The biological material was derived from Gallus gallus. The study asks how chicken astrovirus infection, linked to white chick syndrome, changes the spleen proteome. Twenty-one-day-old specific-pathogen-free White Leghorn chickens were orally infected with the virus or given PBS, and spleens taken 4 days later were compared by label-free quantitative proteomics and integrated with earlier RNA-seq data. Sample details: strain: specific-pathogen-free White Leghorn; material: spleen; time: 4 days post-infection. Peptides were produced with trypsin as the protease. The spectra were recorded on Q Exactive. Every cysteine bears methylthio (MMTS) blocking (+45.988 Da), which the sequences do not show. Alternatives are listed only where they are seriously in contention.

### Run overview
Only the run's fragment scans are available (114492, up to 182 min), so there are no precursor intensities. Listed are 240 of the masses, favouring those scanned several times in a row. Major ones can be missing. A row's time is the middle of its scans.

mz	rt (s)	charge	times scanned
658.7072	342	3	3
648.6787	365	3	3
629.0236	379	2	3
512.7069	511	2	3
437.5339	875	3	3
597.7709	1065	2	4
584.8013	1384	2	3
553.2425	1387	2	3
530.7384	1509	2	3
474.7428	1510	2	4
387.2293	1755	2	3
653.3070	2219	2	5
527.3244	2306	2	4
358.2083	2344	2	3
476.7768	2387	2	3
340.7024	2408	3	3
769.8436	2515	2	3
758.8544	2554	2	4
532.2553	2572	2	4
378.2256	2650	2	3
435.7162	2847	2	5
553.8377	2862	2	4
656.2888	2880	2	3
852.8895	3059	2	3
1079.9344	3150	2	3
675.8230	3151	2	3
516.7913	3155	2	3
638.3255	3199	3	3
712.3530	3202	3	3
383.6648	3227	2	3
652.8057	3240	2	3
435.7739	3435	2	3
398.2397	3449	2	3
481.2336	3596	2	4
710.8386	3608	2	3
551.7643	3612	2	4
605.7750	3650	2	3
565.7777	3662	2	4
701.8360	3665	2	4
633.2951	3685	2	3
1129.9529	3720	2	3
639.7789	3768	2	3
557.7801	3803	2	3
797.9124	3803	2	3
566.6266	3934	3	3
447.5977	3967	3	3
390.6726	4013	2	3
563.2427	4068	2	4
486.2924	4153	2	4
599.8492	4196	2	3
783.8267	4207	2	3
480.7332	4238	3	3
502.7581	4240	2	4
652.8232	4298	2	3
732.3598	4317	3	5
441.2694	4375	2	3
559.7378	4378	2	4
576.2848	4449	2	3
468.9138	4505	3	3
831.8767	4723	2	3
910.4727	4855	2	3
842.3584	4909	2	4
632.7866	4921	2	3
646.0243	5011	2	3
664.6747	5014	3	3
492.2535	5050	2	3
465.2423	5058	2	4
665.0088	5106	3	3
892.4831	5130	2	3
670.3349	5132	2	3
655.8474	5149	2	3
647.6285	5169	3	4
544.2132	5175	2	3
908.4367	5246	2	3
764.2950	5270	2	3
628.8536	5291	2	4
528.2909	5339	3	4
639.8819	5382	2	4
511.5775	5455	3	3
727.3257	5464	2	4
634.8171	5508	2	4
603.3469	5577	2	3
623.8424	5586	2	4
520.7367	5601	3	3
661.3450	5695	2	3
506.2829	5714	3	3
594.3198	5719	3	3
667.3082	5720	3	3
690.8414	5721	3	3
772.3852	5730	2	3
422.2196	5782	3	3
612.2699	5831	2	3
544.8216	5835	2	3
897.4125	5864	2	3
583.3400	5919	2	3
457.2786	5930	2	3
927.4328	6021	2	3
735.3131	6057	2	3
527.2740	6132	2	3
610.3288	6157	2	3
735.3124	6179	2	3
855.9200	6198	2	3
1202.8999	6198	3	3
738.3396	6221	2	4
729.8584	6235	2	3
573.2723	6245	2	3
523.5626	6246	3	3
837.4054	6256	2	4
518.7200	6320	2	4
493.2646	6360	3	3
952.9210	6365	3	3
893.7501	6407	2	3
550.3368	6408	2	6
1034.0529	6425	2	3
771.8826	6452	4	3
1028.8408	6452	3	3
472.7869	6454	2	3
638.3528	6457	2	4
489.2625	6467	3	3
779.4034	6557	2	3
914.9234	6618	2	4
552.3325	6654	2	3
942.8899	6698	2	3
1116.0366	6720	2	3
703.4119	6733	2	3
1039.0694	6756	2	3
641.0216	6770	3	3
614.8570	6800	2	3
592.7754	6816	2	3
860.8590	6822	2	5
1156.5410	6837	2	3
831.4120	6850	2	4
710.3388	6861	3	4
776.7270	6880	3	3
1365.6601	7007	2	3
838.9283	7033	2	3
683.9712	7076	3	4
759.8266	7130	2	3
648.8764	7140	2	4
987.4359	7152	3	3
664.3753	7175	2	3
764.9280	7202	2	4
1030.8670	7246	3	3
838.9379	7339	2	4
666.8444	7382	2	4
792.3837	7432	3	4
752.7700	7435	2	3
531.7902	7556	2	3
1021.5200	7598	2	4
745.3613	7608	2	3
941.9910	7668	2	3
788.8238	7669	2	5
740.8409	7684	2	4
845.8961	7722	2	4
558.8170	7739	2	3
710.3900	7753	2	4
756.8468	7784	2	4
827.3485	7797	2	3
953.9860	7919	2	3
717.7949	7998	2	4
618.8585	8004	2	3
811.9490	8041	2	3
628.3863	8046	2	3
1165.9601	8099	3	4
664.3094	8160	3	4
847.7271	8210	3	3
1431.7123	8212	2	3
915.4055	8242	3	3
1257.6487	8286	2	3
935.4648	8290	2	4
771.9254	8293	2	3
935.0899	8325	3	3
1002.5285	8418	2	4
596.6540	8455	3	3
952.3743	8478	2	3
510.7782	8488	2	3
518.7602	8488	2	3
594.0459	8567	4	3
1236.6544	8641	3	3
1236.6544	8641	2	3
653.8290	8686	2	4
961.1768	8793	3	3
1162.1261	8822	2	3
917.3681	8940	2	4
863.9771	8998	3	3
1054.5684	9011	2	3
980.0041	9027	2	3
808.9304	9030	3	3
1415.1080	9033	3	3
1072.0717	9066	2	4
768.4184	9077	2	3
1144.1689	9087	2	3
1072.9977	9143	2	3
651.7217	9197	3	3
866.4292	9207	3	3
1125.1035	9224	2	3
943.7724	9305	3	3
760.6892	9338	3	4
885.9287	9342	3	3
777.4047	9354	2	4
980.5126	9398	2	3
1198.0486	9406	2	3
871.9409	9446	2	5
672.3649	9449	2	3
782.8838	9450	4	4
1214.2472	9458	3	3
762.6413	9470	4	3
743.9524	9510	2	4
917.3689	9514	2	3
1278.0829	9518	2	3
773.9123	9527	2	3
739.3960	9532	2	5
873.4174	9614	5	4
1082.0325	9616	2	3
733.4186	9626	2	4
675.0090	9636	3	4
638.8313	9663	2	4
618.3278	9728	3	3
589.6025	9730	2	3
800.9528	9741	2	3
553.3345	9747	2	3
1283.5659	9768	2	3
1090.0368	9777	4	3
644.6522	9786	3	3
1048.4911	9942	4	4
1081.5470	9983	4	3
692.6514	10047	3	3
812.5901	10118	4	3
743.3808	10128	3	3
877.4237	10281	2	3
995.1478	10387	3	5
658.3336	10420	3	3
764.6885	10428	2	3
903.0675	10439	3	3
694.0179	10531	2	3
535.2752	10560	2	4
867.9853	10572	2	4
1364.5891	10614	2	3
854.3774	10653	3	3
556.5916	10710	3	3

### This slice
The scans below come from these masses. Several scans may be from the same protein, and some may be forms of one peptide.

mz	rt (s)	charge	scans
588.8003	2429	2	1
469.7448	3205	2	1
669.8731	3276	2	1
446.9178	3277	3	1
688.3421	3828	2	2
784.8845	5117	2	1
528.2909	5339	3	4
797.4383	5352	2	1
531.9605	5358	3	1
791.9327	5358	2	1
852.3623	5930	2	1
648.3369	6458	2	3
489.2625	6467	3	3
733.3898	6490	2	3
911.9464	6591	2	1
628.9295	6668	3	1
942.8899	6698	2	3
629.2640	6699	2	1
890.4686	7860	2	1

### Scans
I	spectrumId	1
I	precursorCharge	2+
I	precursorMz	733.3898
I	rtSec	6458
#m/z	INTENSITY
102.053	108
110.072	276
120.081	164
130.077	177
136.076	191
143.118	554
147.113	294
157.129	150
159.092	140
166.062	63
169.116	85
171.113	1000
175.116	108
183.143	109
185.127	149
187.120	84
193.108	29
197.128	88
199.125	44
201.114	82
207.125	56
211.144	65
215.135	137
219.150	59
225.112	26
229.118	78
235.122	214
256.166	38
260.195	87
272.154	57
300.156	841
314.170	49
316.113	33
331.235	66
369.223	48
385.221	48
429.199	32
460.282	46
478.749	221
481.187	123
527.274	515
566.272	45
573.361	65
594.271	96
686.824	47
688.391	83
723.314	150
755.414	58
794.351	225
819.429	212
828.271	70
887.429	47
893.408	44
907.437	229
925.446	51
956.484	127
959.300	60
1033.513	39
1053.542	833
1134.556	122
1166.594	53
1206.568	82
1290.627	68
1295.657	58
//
Annotated peaks:
mz,ion
147.113,y1+ +K
260.195,y2+ +L
331.235,y3+ +A
460.282,y4+ +E
573.361,y5+ +I
688.391,y6+ +D
819.429,y7+ +M
956.484,y8+ +H
478.749,y8++
1053.542,y9+ +P
527.274,y9++
1295.657,y11+ +EI
171.113,b2+ +AV
300.156,b3+ +E
893.408,b8+
1206.568,b11+ +IEA
143.118,a2+
185.127,AL internal
211.144,IP internal
229.118,VE internal
314.170,IEA internal
429.199,DIEA internal
481.187,PHMD internal
594.271,PHMDI internal
723.314,PHMDIE internal
110.072,H immonium
Best match: AVEIPHMDIEALK (prob. 99%)

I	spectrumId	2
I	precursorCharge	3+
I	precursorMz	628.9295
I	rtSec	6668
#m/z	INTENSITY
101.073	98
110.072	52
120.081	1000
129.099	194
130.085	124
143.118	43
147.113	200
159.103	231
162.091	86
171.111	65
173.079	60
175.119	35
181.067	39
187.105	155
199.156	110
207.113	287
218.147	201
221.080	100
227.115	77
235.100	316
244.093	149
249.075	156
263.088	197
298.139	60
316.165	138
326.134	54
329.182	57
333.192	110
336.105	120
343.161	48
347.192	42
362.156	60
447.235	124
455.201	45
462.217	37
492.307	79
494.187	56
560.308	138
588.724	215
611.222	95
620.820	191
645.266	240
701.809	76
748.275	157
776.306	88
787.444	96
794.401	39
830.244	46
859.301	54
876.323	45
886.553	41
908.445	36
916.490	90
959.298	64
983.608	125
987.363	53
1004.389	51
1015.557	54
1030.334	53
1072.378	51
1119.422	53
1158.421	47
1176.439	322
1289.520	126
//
Annotated peaks:
mz,ion
147.113,y1+ +K
218.147,y2+ +A
347.192,y3+ +E
462.217,y4+ +D
611.222,y5+ +C
748.275,y6+ +H
876.323,y7+ +Q
1004.389,y8+ +Q
1119.422,y9+ +D
1176.439,y10+ +G
588.724,y10++
1289.520,y11+ +L
645.266,y11++
701.809,y12++ +L
776.306,y13++ +C
130.085,y1-NH3+
329.182,y3-H2O+
859.301,y7-NH3+
987.363,y8-NH3+
494.187,y8-NH3++
1158.421,y10-H2O+
316.165,b3-H2O+
207.113,a2+
143.118,LG-CO internal
171.111,LG internal
221.080,VC-CO internal
249.075,VC internal
263.088,CL internal
336.105,SVC internal
362.156,VCL internal
110.072,H immonium
120.081,F immonium
Best match: FSVCLLGDQQHCDEAK (prob. 99%)
Probably mixed in: QDVENILNWK, charge 2, m/z 629.83; its peaks: b2+ 244.093, y2+ 333.192, b3+ 343.161, y3+ 447.235, y6+ 787.444, y7+ 916.490, y8+ 1015.557

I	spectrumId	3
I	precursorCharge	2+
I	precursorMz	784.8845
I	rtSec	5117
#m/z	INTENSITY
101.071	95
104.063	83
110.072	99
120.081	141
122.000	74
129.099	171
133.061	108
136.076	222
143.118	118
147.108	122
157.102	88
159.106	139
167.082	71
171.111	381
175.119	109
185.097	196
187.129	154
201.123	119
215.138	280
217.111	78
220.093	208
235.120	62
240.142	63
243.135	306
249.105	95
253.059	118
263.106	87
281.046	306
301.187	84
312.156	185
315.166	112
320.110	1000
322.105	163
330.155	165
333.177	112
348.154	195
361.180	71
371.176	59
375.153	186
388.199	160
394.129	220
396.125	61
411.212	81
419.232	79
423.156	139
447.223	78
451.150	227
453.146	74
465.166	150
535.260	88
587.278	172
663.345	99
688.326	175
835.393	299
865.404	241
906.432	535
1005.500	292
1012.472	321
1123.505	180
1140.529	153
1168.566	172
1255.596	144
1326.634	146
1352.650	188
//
Annotated peaks:
mz,ion
301.187,y3+ +GPK
663.345,y6+ +QFS
865.404,y8+ +SD
1012.472,y9+ +F
1140.529,y10+ +Q
1326.634,y12+ +SV
243.135,b2+ +IE
1123.505,y10-NH3+
312.156,b3-H2O+
215.138,a2+
315.166,SVQ internal
101.071,Q immonium
120.081,F immonium
Best match: IESVQFSDQFSGPK (prob. 90%)
Probably mixed in: ITPSYVAFTPEGER, charge 2, m/z 783.89; its peaks: y1+ 175.119, y5+ 587.278, y6+ 688.326, y7+ 835.393, y8+ 906.432, y9+ 1005.500, y10+ 1168.566, y11+ 1255.596, y12+ 1352.650

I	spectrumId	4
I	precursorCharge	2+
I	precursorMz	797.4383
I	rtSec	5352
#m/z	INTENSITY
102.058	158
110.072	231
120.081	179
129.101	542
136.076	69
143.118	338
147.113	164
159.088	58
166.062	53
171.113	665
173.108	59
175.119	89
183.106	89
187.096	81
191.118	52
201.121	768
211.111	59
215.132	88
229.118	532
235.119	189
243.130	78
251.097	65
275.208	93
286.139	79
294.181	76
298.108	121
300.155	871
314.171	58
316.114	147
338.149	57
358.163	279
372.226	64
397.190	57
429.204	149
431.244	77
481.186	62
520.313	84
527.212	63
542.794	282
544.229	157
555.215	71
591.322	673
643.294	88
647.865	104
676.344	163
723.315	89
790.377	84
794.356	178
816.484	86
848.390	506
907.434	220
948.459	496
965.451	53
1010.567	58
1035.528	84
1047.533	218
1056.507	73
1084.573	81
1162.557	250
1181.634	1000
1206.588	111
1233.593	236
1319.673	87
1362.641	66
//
Compared with scan 1, the neutral mass is about 128.10 Da heavier. Recurring here: that scan's b2+, b3+, b11+ and y1+. Shifted by that mass, divided by the ion's charge: that scan's y6+ to 816.484 (y7+ here), y8+ to 1084.573 (y9+ here), y8++ to 542.794 (y9++ here), y9+ to 1181.634 (y10+ here), y9++ to 591.322 (y10++ here).
Annotated peaks:
mz,ion
147.113,y1+ +K
275.208,y2+ +K
816.484,y7+
1084.573,y9+ +HM
542.794,y9++
1181.634,y10+ +P
591.322,y10++
647.865,y11++ +I
171.113,b2+ +AV
300.155,b3+ +E
1206.588,b11+
1319.673,b12+ +L
129.101,y1-H2O+
143.118,a2+
314.171,IEA internal
358.163,DIE internal
481.186,PHMD internal
723.315,PHMDIE internal
110.072,H immonium
Best match: AVEIPHMDIEALKK (prob. 99%)

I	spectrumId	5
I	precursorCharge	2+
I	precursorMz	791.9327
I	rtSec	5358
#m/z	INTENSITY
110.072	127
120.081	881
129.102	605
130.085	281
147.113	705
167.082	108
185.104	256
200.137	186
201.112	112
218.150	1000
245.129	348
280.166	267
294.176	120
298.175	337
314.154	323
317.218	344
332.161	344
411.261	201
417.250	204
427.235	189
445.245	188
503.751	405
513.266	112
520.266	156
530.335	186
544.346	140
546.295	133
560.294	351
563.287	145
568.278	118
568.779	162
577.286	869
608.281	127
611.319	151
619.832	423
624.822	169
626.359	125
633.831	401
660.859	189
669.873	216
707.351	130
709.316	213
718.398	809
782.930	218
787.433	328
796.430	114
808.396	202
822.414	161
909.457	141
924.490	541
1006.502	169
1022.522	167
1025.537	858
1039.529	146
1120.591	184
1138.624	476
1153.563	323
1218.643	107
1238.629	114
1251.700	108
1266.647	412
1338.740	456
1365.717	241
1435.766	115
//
Annotated peaks:
mz,ion
147.113,y1+ +K
218.150,y2+ +A
317.218,y3+ +V
544.346,y5+ +NL
787.433,y7+ +NE
924.490,y8+ +H
1025.537,y9+ +T
1138.624,y10+ +L
1251.700,y11+ +L
626.359,y11++
1338.740,y12+ +S
669.873,y12++
718.398,y13++ +P
245.129,b2+ +FP
332.161,b3+ +S
445.245,b4+ +L
796.430,b7+ +LTH
1039.529,b9+ +NE
520.266,b9++
1153.563,b10+ +N
577.286,b10++
1266.647,b11+ +L
633.831,b11++
1365.717,b12+ +V
129.102,y1-H2O+
130.085,y1-NH3+
314.154,b3-H2O+
427.235,b4-H2O+
568.278,b10-H2O++
624.822,b11-H2O++
417.250,a4+
782.930,prec-H2O++
280.166,PSL-H2O internal
298.175,PSL internal
411.261,PSLL internal
110.072,H immonium
120.081,F immonium
568.779,b10-H2O++ M+1
Best match: FPSLLTHNENLVAK (prob. 99%)

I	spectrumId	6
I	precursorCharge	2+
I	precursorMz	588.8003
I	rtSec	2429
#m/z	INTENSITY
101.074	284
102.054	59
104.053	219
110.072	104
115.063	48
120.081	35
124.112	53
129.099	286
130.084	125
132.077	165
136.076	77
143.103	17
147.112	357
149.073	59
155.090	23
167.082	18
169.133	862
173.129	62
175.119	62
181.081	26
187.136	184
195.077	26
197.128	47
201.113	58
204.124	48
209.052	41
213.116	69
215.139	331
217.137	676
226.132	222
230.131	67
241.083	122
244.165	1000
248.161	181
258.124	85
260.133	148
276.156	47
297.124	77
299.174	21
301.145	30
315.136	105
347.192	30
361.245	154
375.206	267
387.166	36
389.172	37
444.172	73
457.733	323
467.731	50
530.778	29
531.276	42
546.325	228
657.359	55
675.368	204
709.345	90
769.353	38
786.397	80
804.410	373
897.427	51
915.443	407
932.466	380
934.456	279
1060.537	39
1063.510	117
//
Annotated peaks:
mz,ion
147.112,y1+ +K
248.161,y2+ +T
361.245,y3+ +L
546.325,y5+ +GQ
675.368,y6+ +E
804.410,y7+ +E
932.466,y8+ +Q
1063.510,y9+ +M
130.084,y1-NH3+
657.359,y6-H2O+
786.397,y7-H2O+
915.443,y8-NH3+
457.733,y8-H2O++
217.137,a2+
444.172,QEEG internal
102.054,E immonium
104.053,M immonium
Best match: LMQEEGQLTK (prob. 99%)

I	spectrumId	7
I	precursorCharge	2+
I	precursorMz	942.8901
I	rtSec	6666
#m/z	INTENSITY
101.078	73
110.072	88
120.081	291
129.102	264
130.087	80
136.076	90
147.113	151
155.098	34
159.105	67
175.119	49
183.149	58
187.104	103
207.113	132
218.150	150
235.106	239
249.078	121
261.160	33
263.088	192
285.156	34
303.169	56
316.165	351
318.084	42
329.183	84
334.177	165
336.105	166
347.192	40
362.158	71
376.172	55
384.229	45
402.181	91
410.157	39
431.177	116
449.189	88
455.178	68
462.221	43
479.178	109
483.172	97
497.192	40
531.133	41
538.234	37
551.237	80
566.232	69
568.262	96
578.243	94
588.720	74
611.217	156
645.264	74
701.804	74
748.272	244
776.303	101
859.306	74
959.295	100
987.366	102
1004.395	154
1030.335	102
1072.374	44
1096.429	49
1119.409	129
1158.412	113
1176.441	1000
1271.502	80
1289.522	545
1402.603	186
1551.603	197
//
The same neutral mass as scan 2, at another charge and at about the same time. Recurring here: scan 2's y8+, y9+, y10+, y10++, y11+, y11++, y12++ and y13++.
Annotated peaks:
mz,ion
147.113,y1+ +K
218.150,y2+ +A
347.192,y3+ +E
462.221,y4+ +D
611.217,y5+ +C
748.272,y6+ +H
1004.395,y8+ +QQ
1119.409,y9+ +D
1176.441,y10+ +G
588.720,y10++
1289.522,y11+ +L
645.264,y11++
1402.603,y12+ +L
701.804,y12++
1551.603,y13+ +C
776.303,y13++
235.106,b2+ +FS
334.177,b3+ +V
483.172,b4+ +C
129.102,y1-H2O+
130.087,y1-NH3+
329.183,y3-H2O+
859.306,y7-NH3+
987.366,y8-NH3+
1158.412,y10-H2O+
1271.502,y11-H2O+
316.165,b3-H2O+
578.243,b5-H2O+
207.113,a2+
455.178,a4+
263.088,CL internal
336.105,SVC internal
362.158,VCL internal
376.172,CLL internal
449.189,SVCL internal
531.133,HCDE internal
110.072,H immonium
120.081,F immonium
Best match: FSVCLLGDQQHCDEAK (prob. 99%)

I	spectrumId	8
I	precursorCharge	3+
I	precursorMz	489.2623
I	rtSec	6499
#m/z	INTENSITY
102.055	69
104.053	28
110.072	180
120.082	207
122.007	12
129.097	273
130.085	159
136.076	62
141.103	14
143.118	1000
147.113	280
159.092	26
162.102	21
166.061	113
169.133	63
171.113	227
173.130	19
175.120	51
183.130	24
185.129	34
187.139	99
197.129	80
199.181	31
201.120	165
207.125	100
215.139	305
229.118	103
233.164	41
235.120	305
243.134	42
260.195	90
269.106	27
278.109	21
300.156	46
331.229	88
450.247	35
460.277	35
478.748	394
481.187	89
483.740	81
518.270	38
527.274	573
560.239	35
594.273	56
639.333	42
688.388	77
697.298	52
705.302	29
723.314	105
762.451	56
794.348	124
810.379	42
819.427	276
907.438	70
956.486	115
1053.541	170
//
Same neutral mass as scan 1, at another charge. The peaks in common include scan 1's y2+, y4+, y6+, y7+, y8+, y8++, y9+ and y9++.
Annotated peaks:
mz,ion
147.113,y1+ +K
260.195,y2+ +L
460.277,y4+ +EA
688.388,y6+ +DI
819.427,y7+ +M
956.486,y8+ +H
478.748,y8++
1053.541,y9+ +P
527.274,y9++
171.113,b2+ +AV
300.156,b3+ +E
130.085,y1-NH3+
518.270,y9-H2O++
639.333,y11-H2O++
143.118,a2+
185.129,AL internal
207.125,PH-CO internal
215.139,EI-CO internal
229.118,VE internal
235.120,PH internal
243.134,EI internal
269.106,HM internal
481.187,PHMD internal
594.273,PHMDI internal
723.314,PHMDIE internal
102.055,E immonium
104.053,M immonium
110.072,H immonium
Best match: AVEIPHMDIEALK (prob. 99%)

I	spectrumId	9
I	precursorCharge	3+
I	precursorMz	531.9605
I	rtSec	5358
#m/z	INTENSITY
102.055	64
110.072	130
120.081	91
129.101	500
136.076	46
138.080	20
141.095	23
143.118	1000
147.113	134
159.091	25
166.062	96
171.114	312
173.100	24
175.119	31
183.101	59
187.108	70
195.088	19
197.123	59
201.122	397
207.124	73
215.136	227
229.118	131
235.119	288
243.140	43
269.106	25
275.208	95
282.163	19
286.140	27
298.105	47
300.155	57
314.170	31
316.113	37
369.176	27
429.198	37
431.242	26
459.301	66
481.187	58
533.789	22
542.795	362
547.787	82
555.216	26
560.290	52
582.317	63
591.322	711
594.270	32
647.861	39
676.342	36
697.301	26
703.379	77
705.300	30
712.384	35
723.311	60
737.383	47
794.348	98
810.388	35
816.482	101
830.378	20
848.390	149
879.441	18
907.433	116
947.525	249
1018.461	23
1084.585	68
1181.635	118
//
The same neutral mass as scan 4, in a different charge state and at about the same time. Recurring here: scan 4's y1+, y2+, y7+, y9+, y9++, y10+, y10++ and y11++.
Annotated peaks:
mz,ion
147.113,y1+ +K
275.208,y2+ +K
816.482,y7+
947.525,y8+ +M
1084.585,y9+ +H
542.795,y9++
1181.635,y10+ +P
591.322,y10++
647.861,y11++ +I
712.384,y12++ +E
171.114,b2+ +AV
300.155,b3+ +E
129.101,y1-H2O+
533.789,y9-H2O++
582.317,y10-H2O++
703.379,y12-H2O++
143.118,a2+
201.122,VE-CO internal
207.124,PH-CO internal
229.118,VE internal
235.119,PH internal
269.106,HM internal
314.170,IEA internal
429.198,DIEA internal
481.187,PHMD internal
594.270,PHMDI internal
723.311,PHMDIE internal
102.055,E immonium
110.072,H immonium
Best match: AVEIPHMDIEALKK (prob. 99%)

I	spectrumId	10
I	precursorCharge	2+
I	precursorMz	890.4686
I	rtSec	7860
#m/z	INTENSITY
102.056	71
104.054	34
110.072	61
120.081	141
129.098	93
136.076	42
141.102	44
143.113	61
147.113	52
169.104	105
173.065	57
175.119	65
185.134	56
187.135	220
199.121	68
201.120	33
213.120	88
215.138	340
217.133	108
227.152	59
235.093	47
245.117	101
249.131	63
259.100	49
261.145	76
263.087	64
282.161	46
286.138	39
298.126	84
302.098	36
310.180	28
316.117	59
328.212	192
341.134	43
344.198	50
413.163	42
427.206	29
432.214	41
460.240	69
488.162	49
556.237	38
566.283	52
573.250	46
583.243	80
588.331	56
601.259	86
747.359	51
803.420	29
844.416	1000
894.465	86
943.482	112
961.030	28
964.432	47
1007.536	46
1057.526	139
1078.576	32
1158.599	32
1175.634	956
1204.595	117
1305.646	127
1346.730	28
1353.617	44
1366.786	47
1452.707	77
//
Annotated peaks:
mz,ion
147.113,y1+ +K
747.359,y8+
844.416,y9+ +P
943.482,y10+ +V
1057.526,y11+ +N
1204.595,y12+ +F
1305.646,y13+ +T
1452.707,y14+ +F
215.138,b2+ +TL
286.138,TSP internal
120.081,F immonium
Best match: TLLFTFNVPGSGNTSPK (prob. 99%)

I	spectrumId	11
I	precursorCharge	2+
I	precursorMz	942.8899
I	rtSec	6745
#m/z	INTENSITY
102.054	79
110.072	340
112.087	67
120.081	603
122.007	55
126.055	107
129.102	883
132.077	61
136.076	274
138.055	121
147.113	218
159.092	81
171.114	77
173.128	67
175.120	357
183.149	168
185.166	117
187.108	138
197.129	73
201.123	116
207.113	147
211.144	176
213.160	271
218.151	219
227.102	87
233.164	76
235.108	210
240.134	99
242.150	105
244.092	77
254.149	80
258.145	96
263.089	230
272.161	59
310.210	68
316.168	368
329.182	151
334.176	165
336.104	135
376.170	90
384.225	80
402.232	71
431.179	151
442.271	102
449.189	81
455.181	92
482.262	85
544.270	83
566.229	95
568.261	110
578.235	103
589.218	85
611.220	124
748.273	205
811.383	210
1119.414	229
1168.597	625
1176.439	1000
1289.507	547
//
Same precursor as scan 7. The peaks in common include that scan's b3+, y1+, y2+, y5+, y6+, y9+, y10+ and y11+.
Annotated peaks:
mz,ion
147.113,y1+ +K
218.151,y2+ +A
611.220,y5+ +CDE
748.273,y6+ +H
1119.414,y9+ +DQQ
1176.439,y10+ +G
1289.507,y11+ +L
235.108,b2+ +FS
334.176,b3+ +V
129.102,y1-H2O+
201.123,y2-NH3+
329.182,y3-H2O+
316.168,b3-H2O+
207.113,a2+
171.114,LG internal
187.108,SV internal
244.092,DQ internal
263.089,CL internal
336.104,SVC internal
376.170,CLL internal
449.189,SVCL internal
102.054,E immonium
110.072,H immonium
120.081,F immonium
Best match: FSVCLLGDQQHCDEAK (prob. 99%)

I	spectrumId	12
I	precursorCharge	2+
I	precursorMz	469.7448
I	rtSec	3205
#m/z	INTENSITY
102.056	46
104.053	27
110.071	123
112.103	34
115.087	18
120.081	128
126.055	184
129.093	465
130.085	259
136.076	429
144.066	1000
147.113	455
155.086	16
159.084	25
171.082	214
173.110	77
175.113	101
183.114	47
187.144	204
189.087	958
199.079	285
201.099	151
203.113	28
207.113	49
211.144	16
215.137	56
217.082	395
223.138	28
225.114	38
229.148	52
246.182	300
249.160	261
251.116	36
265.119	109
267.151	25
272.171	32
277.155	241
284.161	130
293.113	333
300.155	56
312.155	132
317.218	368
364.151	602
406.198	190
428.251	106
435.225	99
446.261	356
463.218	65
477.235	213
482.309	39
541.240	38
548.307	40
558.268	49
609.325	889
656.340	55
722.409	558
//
Annotated peaks:
mz,ion
147.113,y1+ +K
246.182,y2+ +V
317.218,y3+ +A
446.261,y4+ +E
609.325,y5+ +Y
722.409,y6+ +L
217.082,b2+ +DT
130.085,y1-NH3+
428.251,y4-H2O+
312.155,b3-H2O+
189.087,a2+
187.144,TL-CO internal
215.137,TL internal
249.160,LY-CO internal
265.119,YE-CO internal
277.155,LY internal
293.113,YE internal
300.155,EAV internal
364.151,YEA internal
406.198,LYE internal
463.218,YEAV internal
477.235,LYEA internal
102.056,E immonium
136.076,Y immonium
Best match: DTLYEAVK (prob. 99%)

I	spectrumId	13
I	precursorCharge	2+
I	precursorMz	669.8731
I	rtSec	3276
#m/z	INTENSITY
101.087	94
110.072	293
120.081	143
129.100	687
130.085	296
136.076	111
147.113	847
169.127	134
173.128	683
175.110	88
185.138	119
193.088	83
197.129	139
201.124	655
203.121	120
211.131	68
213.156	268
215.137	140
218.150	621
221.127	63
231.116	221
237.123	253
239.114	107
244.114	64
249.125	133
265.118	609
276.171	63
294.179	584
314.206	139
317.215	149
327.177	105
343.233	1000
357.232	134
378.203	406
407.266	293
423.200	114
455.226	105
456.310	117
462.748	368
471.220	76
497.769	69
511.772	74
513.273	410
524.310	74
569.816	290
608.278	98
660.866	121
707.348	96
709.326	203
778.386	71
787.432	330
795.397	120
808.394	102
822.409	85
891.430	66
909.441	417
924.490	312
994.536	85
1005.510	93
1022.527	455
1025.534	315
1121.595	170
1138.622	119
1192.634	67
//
Compared with scan 5, the neutral mass is about 244.12 Da lighter. Shared peaks include scan 5's y1+, y2+, y3+, y7+, y8+, y9+ and y10+. Shifted by that mass, divided by the ion's charge: that scan's b4+ to 201.124 (b2+ here), b9+ to 795.397 (b7+ here), b10+ to 909.441 (b8+ here), b10++ to 455.226 (b8++ here), b11+ to 1022.527 (b9+ here).
Annotated peaks:
mz,ion
147.113,y1+ +K
218.150,y2+ +A
317.215,y3+ +V
787.432,y7+
924.490,y8+ +H
462.748,y8++
1025.534,y9+ +T
513.273,y9++
1138.622,y10+ +L
569.816,y10++
201.124,b2+ +SL
314.206,b3+ +L
795.397,b7+
909.441,b8+ +N
455.226,b8++
1022.527,b9+ +L
511.772,b9++
1121.595,b10+ +V
1192.634,b11+ +A
130.085,y1-NH3+
891.430,b8-H2O+
1005.510,b9-NH3+
173.128,a2+
994.536,a9+
660.866,prec-H2O++
239.114,TH internal
471.220,NENL internal
110.072,H immonium
Best match: SLLTHNENLVAK (prob. 99%)

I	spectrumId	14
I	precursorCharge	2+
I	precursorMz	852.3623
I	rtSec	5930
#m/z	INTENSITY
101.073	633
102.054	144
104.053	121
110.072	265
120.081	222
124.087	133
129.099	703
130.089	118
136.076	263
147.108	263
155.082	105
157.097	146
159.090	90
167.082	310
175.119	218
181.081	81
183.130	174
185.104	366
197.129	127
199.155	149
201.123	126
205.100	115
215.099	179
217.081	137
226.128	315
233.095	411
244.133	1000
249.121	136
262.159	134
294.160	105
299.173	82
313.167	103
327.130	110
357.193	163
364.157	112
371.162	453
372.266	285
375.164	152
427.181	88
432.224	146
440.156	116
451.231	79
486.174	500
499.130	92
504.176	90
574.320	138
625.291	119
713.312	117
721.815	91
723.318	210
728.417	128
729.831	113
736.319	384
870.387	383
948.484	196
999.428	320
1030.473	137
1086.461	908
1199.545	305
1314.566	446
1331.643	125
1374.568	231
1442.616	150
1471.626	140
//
Annotated peaks:
mz,ion
574.320,y5+
723.318,y6+ +C
870.387,y7+ +F
999.428,y8+ +E
1086.461,y9+ +S
1199.545,y10+ +L
1314.566,y11+ +D
1442.616,y12+ +Q
721.815,y12++
504.176,b4+
427.181,y7-NH3++
713.312,y12-NH3++
102.054,a1+
233.095,a2+
499.130,FCSD internal
104.053,M immonium
120.081,F immonium
Best match: EMQDLSEFCSDKPK with an M+1 precursor (prob. 99%)

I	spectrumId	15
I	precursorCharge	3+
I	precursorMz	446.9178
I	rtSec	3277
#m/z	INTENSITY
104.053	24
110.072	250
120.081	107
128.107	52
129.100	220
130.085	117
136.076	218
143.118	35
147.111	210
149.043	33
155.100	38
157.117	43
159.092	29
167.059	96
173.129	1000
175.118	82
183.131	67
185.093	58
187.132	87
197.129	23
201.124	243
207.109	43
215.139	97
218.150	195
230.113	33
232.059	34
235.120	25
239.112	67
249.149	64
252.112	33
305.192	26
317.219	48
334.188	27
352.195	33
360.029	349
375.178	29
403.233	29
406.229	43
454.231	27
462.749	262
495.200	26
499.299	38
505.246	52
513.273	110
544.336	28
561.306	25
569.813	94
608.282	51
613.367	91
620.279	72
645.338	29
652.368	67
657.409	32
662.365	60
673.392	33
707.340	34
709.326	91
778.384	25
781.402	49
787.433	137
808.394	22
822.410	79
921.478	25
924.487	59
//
Same neutral mass as scan 13, at another charge and at about the same time. Recurring here: scan 13's y1+, y2+, y3+, y7+, y8+, y8++, y9++ and y10++.
Annotated peaks:
mz,ion
147.111,y1+ +K
218.150,y2+ +A
317.219,y3+ +V
544.336,y5+ +NL
673.392,y6+ +E
787.433,y7+ +N
924.487,y8+ +H
462.749,y8++
513.273,y9++ +T
569.813,y10++ +L
201.124,b2+ +SL
561.306,b10++
130.085,y1-NH3+
454.231,y8-NH3++
778.384,b7-NH3+
173.129,a2+
197.129,LT-H2O internal
215.139,LT internal
239.112,TH internal
252.112,HN internal
334.188,LTH-H2O internal
352.195,LTH internal
110.072,H immonium
Best match: SLLTHNENLVAK (prob. 99%)

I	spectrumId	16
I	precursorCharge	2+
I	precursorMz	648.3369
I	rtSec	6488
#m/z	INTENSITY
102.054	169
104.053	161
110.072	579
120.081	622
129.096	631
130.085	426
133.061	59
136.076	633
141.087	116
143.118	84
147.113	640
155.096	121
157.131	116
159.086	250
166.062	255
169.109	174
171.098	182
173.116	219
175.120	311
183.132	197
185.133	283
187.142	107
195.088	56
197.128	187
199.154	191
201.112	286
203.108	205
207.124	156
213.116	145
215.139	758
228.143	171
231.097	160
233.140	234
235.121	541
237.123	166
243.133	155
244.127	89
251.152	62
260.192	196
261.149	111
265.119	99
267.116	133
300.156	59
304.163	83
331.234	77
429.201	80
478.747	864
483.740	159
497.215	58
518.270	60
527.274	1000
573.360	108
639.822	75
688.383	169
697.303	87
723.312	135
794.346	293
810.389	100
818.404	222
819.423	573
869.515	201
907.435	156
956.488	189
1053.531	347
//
Compared with scan 1, the neutral mass is about 170.11 Da lighter. Recurring here: that scan's y3+, y5+, y6+, y7+, y8+, y8++, y9+ and y9++. Moved by the same mass: scan 1's b8+ to 723.312 (b6+ here).
Annotated peaks:
mz,ion
147.113,y1+ +K
331.234,y3+ +AL
573.360,y5+ +IE
688.383,y6+ +D
819.423,y7+ +M
956.488,y8+ +H
478.747,y8++
1053.531,y9+ +P
527.274,y9++
243.133,b2+ +EI
723.312,b6+
130.085,y1-NH3+
518.270,y9-H2O++
102.054,a1+
215.139,a2+
639.822,prec-NH3++
207.124,PH-CO internal
235.121,PH internal
429.201,DIEA internal
497.215,HMDI internal
104.053,M immonium
110.072,H immonium
Best match: EIPHMDIEALK (prob. 99%)

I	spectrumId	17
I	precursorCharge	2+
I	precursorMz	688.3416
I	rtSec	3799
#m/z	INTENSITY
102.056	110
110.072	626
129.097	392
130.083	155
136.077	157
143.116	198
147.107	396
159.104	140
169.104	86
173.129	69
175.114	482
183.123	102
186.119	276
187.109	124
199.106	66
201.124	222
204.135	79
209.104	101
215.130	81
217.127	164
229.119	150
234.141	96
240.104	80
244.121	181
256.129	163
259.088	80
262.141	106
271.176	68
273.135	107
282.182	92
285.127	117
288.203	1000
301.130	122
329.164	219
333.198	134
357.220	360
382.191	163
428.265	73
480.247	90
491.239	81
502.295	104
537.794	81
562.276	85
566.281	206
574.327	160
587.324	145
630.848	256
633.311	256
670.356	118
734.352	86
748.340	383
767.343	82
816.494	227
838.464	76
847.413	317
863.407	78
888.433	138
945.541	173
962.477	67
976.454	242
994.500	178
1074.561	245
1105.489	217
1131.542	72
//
Annotated peaks:
mz,ion
262.141,y2+ +DK
633.311,y5+ +HYA
734.352,y6+ +T
994.500,y8+ +FL
1131.542,y9+ +H
566.281,y9++
382.191,b3+ +MIH
110.072,H immonium
136.077,Y immonium
Best match: MIHFLTHYADK (prob. 90%)

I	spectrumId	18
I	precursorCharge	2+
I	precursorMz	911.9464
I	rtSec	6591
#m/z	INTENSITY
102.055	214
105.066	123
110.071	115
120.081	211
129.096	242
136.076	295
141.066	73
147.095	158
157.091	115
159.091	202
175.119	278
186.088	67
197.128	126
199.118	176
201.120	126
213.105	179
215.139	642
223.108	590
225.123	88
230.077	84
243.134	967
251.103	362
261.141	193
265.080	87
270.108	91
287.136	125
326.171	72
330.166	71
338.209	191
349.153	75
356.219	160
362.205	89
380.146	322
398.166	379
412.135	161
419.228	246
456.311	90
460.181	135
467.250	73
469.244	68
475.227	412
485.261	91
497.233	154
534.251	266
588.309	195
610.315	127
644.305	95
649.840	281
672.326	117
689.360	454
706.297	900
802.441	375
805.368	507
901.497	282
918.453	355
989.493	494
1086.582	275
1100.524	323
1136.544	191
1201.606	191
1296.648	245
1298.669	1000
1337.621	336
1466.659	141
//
Annotated peaks:
mz,ion
362.205,y3+ +TNK
419.228,y4+ +G
534.251,y5+ +D
706.297,y7+ +GD
805.368,y8+ +V
918.453,y9+ +L
989.493,y10+ +A
1136.544,y11+ +F
1337.621,y13+ +SN
1466.659,y14+ +E
243.134,b2+ +EL
356.219,b3+ +L
485.261,b4+ +E
225.123,b2-H2O+
338.209,b3-H2O+
467.250,b4-H2O+
102.055,a1+
215.139,a2+
330.166,LES internal
349.153,SNF internal
120.081,F immonium
Best match: ELLESNFALVGDDGTNK with an M+1 precursor (prob. 99%)

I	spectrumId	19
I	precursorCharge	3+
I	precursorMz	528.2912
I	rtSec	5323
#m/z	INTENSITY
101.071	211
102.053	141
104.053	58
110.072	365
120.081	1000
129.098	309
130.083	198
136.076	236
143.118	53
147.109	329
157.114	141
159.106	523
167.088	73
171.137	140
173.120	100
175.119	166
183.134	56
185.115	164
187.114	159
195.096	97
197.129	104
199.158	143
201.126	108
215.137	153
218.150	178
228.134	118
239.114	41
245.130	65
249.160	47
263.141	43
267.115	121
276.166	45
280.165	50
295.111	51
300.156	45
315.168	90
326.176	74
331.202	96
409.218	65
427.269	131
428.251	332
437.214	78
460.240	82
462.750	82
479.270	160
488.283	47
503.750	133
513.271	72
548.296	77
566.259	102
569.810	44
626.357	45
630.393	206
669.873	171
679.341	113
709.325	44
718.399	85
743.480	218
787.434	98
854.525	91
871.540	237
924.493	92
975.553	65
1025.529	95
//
Same neutral mass as scan 5, in a different charge state. Recurring here: that scan's b2+, y2+, y7+, y8+, y9+, y11++, y12++ and y13++.
Annotated peaks:
mz,ion
218.150,y2+ +AK
787.434,y7+
924.493,y8+ +H
462.750,y8++
1025.529,y9+ +T
513.271,y9++
569.810,y10++ +L
626.357,y11++ +L
669.873,y12++ +S
718.399,y13++ +P
479.270,y13+++
245.130,b2+ +FP
201.126,y2-NH3+
110.072,H immonium
120.081,F immonium
Best match: FPSLLTHNENLVAK (prob. 99%)

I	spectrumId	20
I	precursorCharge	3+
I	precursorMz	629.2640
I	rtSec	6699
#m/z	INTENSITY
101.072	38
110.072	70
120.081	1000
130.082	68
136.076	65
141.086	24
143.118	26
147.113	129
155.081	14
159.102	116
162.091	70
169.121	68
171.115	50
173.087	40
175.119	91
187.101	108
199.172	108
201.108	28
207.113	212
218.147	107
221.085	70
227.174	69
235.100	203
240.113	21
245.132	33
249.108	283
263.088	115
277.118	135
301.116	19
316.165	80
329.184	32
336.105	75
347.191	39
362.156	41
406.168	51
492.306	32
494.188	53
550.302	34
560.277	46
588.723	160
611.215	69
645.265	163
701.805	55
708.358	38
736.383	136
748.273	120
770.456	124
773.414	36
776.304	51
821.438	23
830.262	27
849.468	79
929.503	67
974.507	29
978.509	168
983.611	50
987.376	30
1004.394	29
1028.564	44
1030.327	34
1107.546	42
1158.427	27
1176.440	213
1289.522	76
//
Annotated peaks:
mz,ion
147.113,y1+ +K
218.147,y2+ +A
347.191,y3+ +E
611.215,y5+ +CD
748.273,y6+ +H
1004.394,y8+ +QQ
1176.440,y10+ +GD
588.723,y10++
1289.522,y11+ +L
645.265,y11++
701.805,y12++ +L
776.304,y13++ +C
329.184,y3-H2O+
494.188,y8-NH3++
1158.427,y10-H2O+
316.165,b3-H2O+
207.113,a2+
227.174,LL internal
263.088,CL internal
301.116,GDQ internal
336.105,SVC internal
362.156,VCL internal
101.072,Q immonium
110.072,H immonium
120.081,F immonium
Best match: FSVCLLGDQQHCDEAK with an M+1 precursor (prob. 99%)

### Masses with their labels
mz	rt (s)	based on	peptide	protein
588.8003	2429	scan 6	LMQEEGQLTK	CCDC47
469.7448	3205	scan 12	DTLYEAVK	RPL10A
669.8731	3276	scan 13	SLLTHNENLVAK	RPL10A
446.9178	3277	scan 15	SLLTHNENLVAK	RPL10A
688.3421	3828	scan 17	MIHFLTHYADK	CCDC47
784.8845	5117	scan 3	IESVQFSDQFSGPK	CCDC47
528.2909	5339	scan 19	FPSLLTHNENLVAK	RPL10A
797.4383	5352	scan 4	AVEIPHMDIEALKK	RPL10A
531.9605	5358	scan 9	AVEIPHMDIEALKK	RPL10A
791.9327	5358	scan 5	FPSLLTHNENLVAK	RPL10A
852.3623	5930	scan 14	EMQDLSEFCSDKPK with an M+1 precursor	CCDC47
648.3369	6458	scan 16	EIPHMDIEALK	RPL10A
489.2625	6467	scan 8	AVEIPHMDIEALK	RPL10A
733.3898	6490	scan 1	AVEIPHMDIEALK	RPL10A
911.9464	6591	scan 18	ELLESNFALVGDDGTNK with an M+1 precursor	CCDC47
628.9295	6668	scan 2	FSVCLLGDQQHCDEAK	RPL10A
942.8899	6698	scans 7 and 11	FSVCLLGDQQHCDEAK	RPL10A
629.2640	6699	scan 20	FSVCLLGDQQHCDEAK with an M+1 precursor	RPL10A
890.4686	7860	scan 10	TLLFTFNVPGSGNTSPK	CCDC47

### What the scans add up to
- Scans 1, 2, 4, 5, 7, 8, 9, 11, 12, 13, 15, 16, 19 and 20: 7 peptides of Ribosomal protein (RPL10A, F6SU35). These scans cover residues 8-15, 63-92 and 134-147 of its 217 residues.
- Scans 3, 6, 10, 14, 17 and 18: 6 peptides of PAT complex subunit CCDC47 (CCDC47, A0A8V0ZLD8). These scans cover residues 181-197, 283-296, 325-359 and 366-382 of its 491 residues.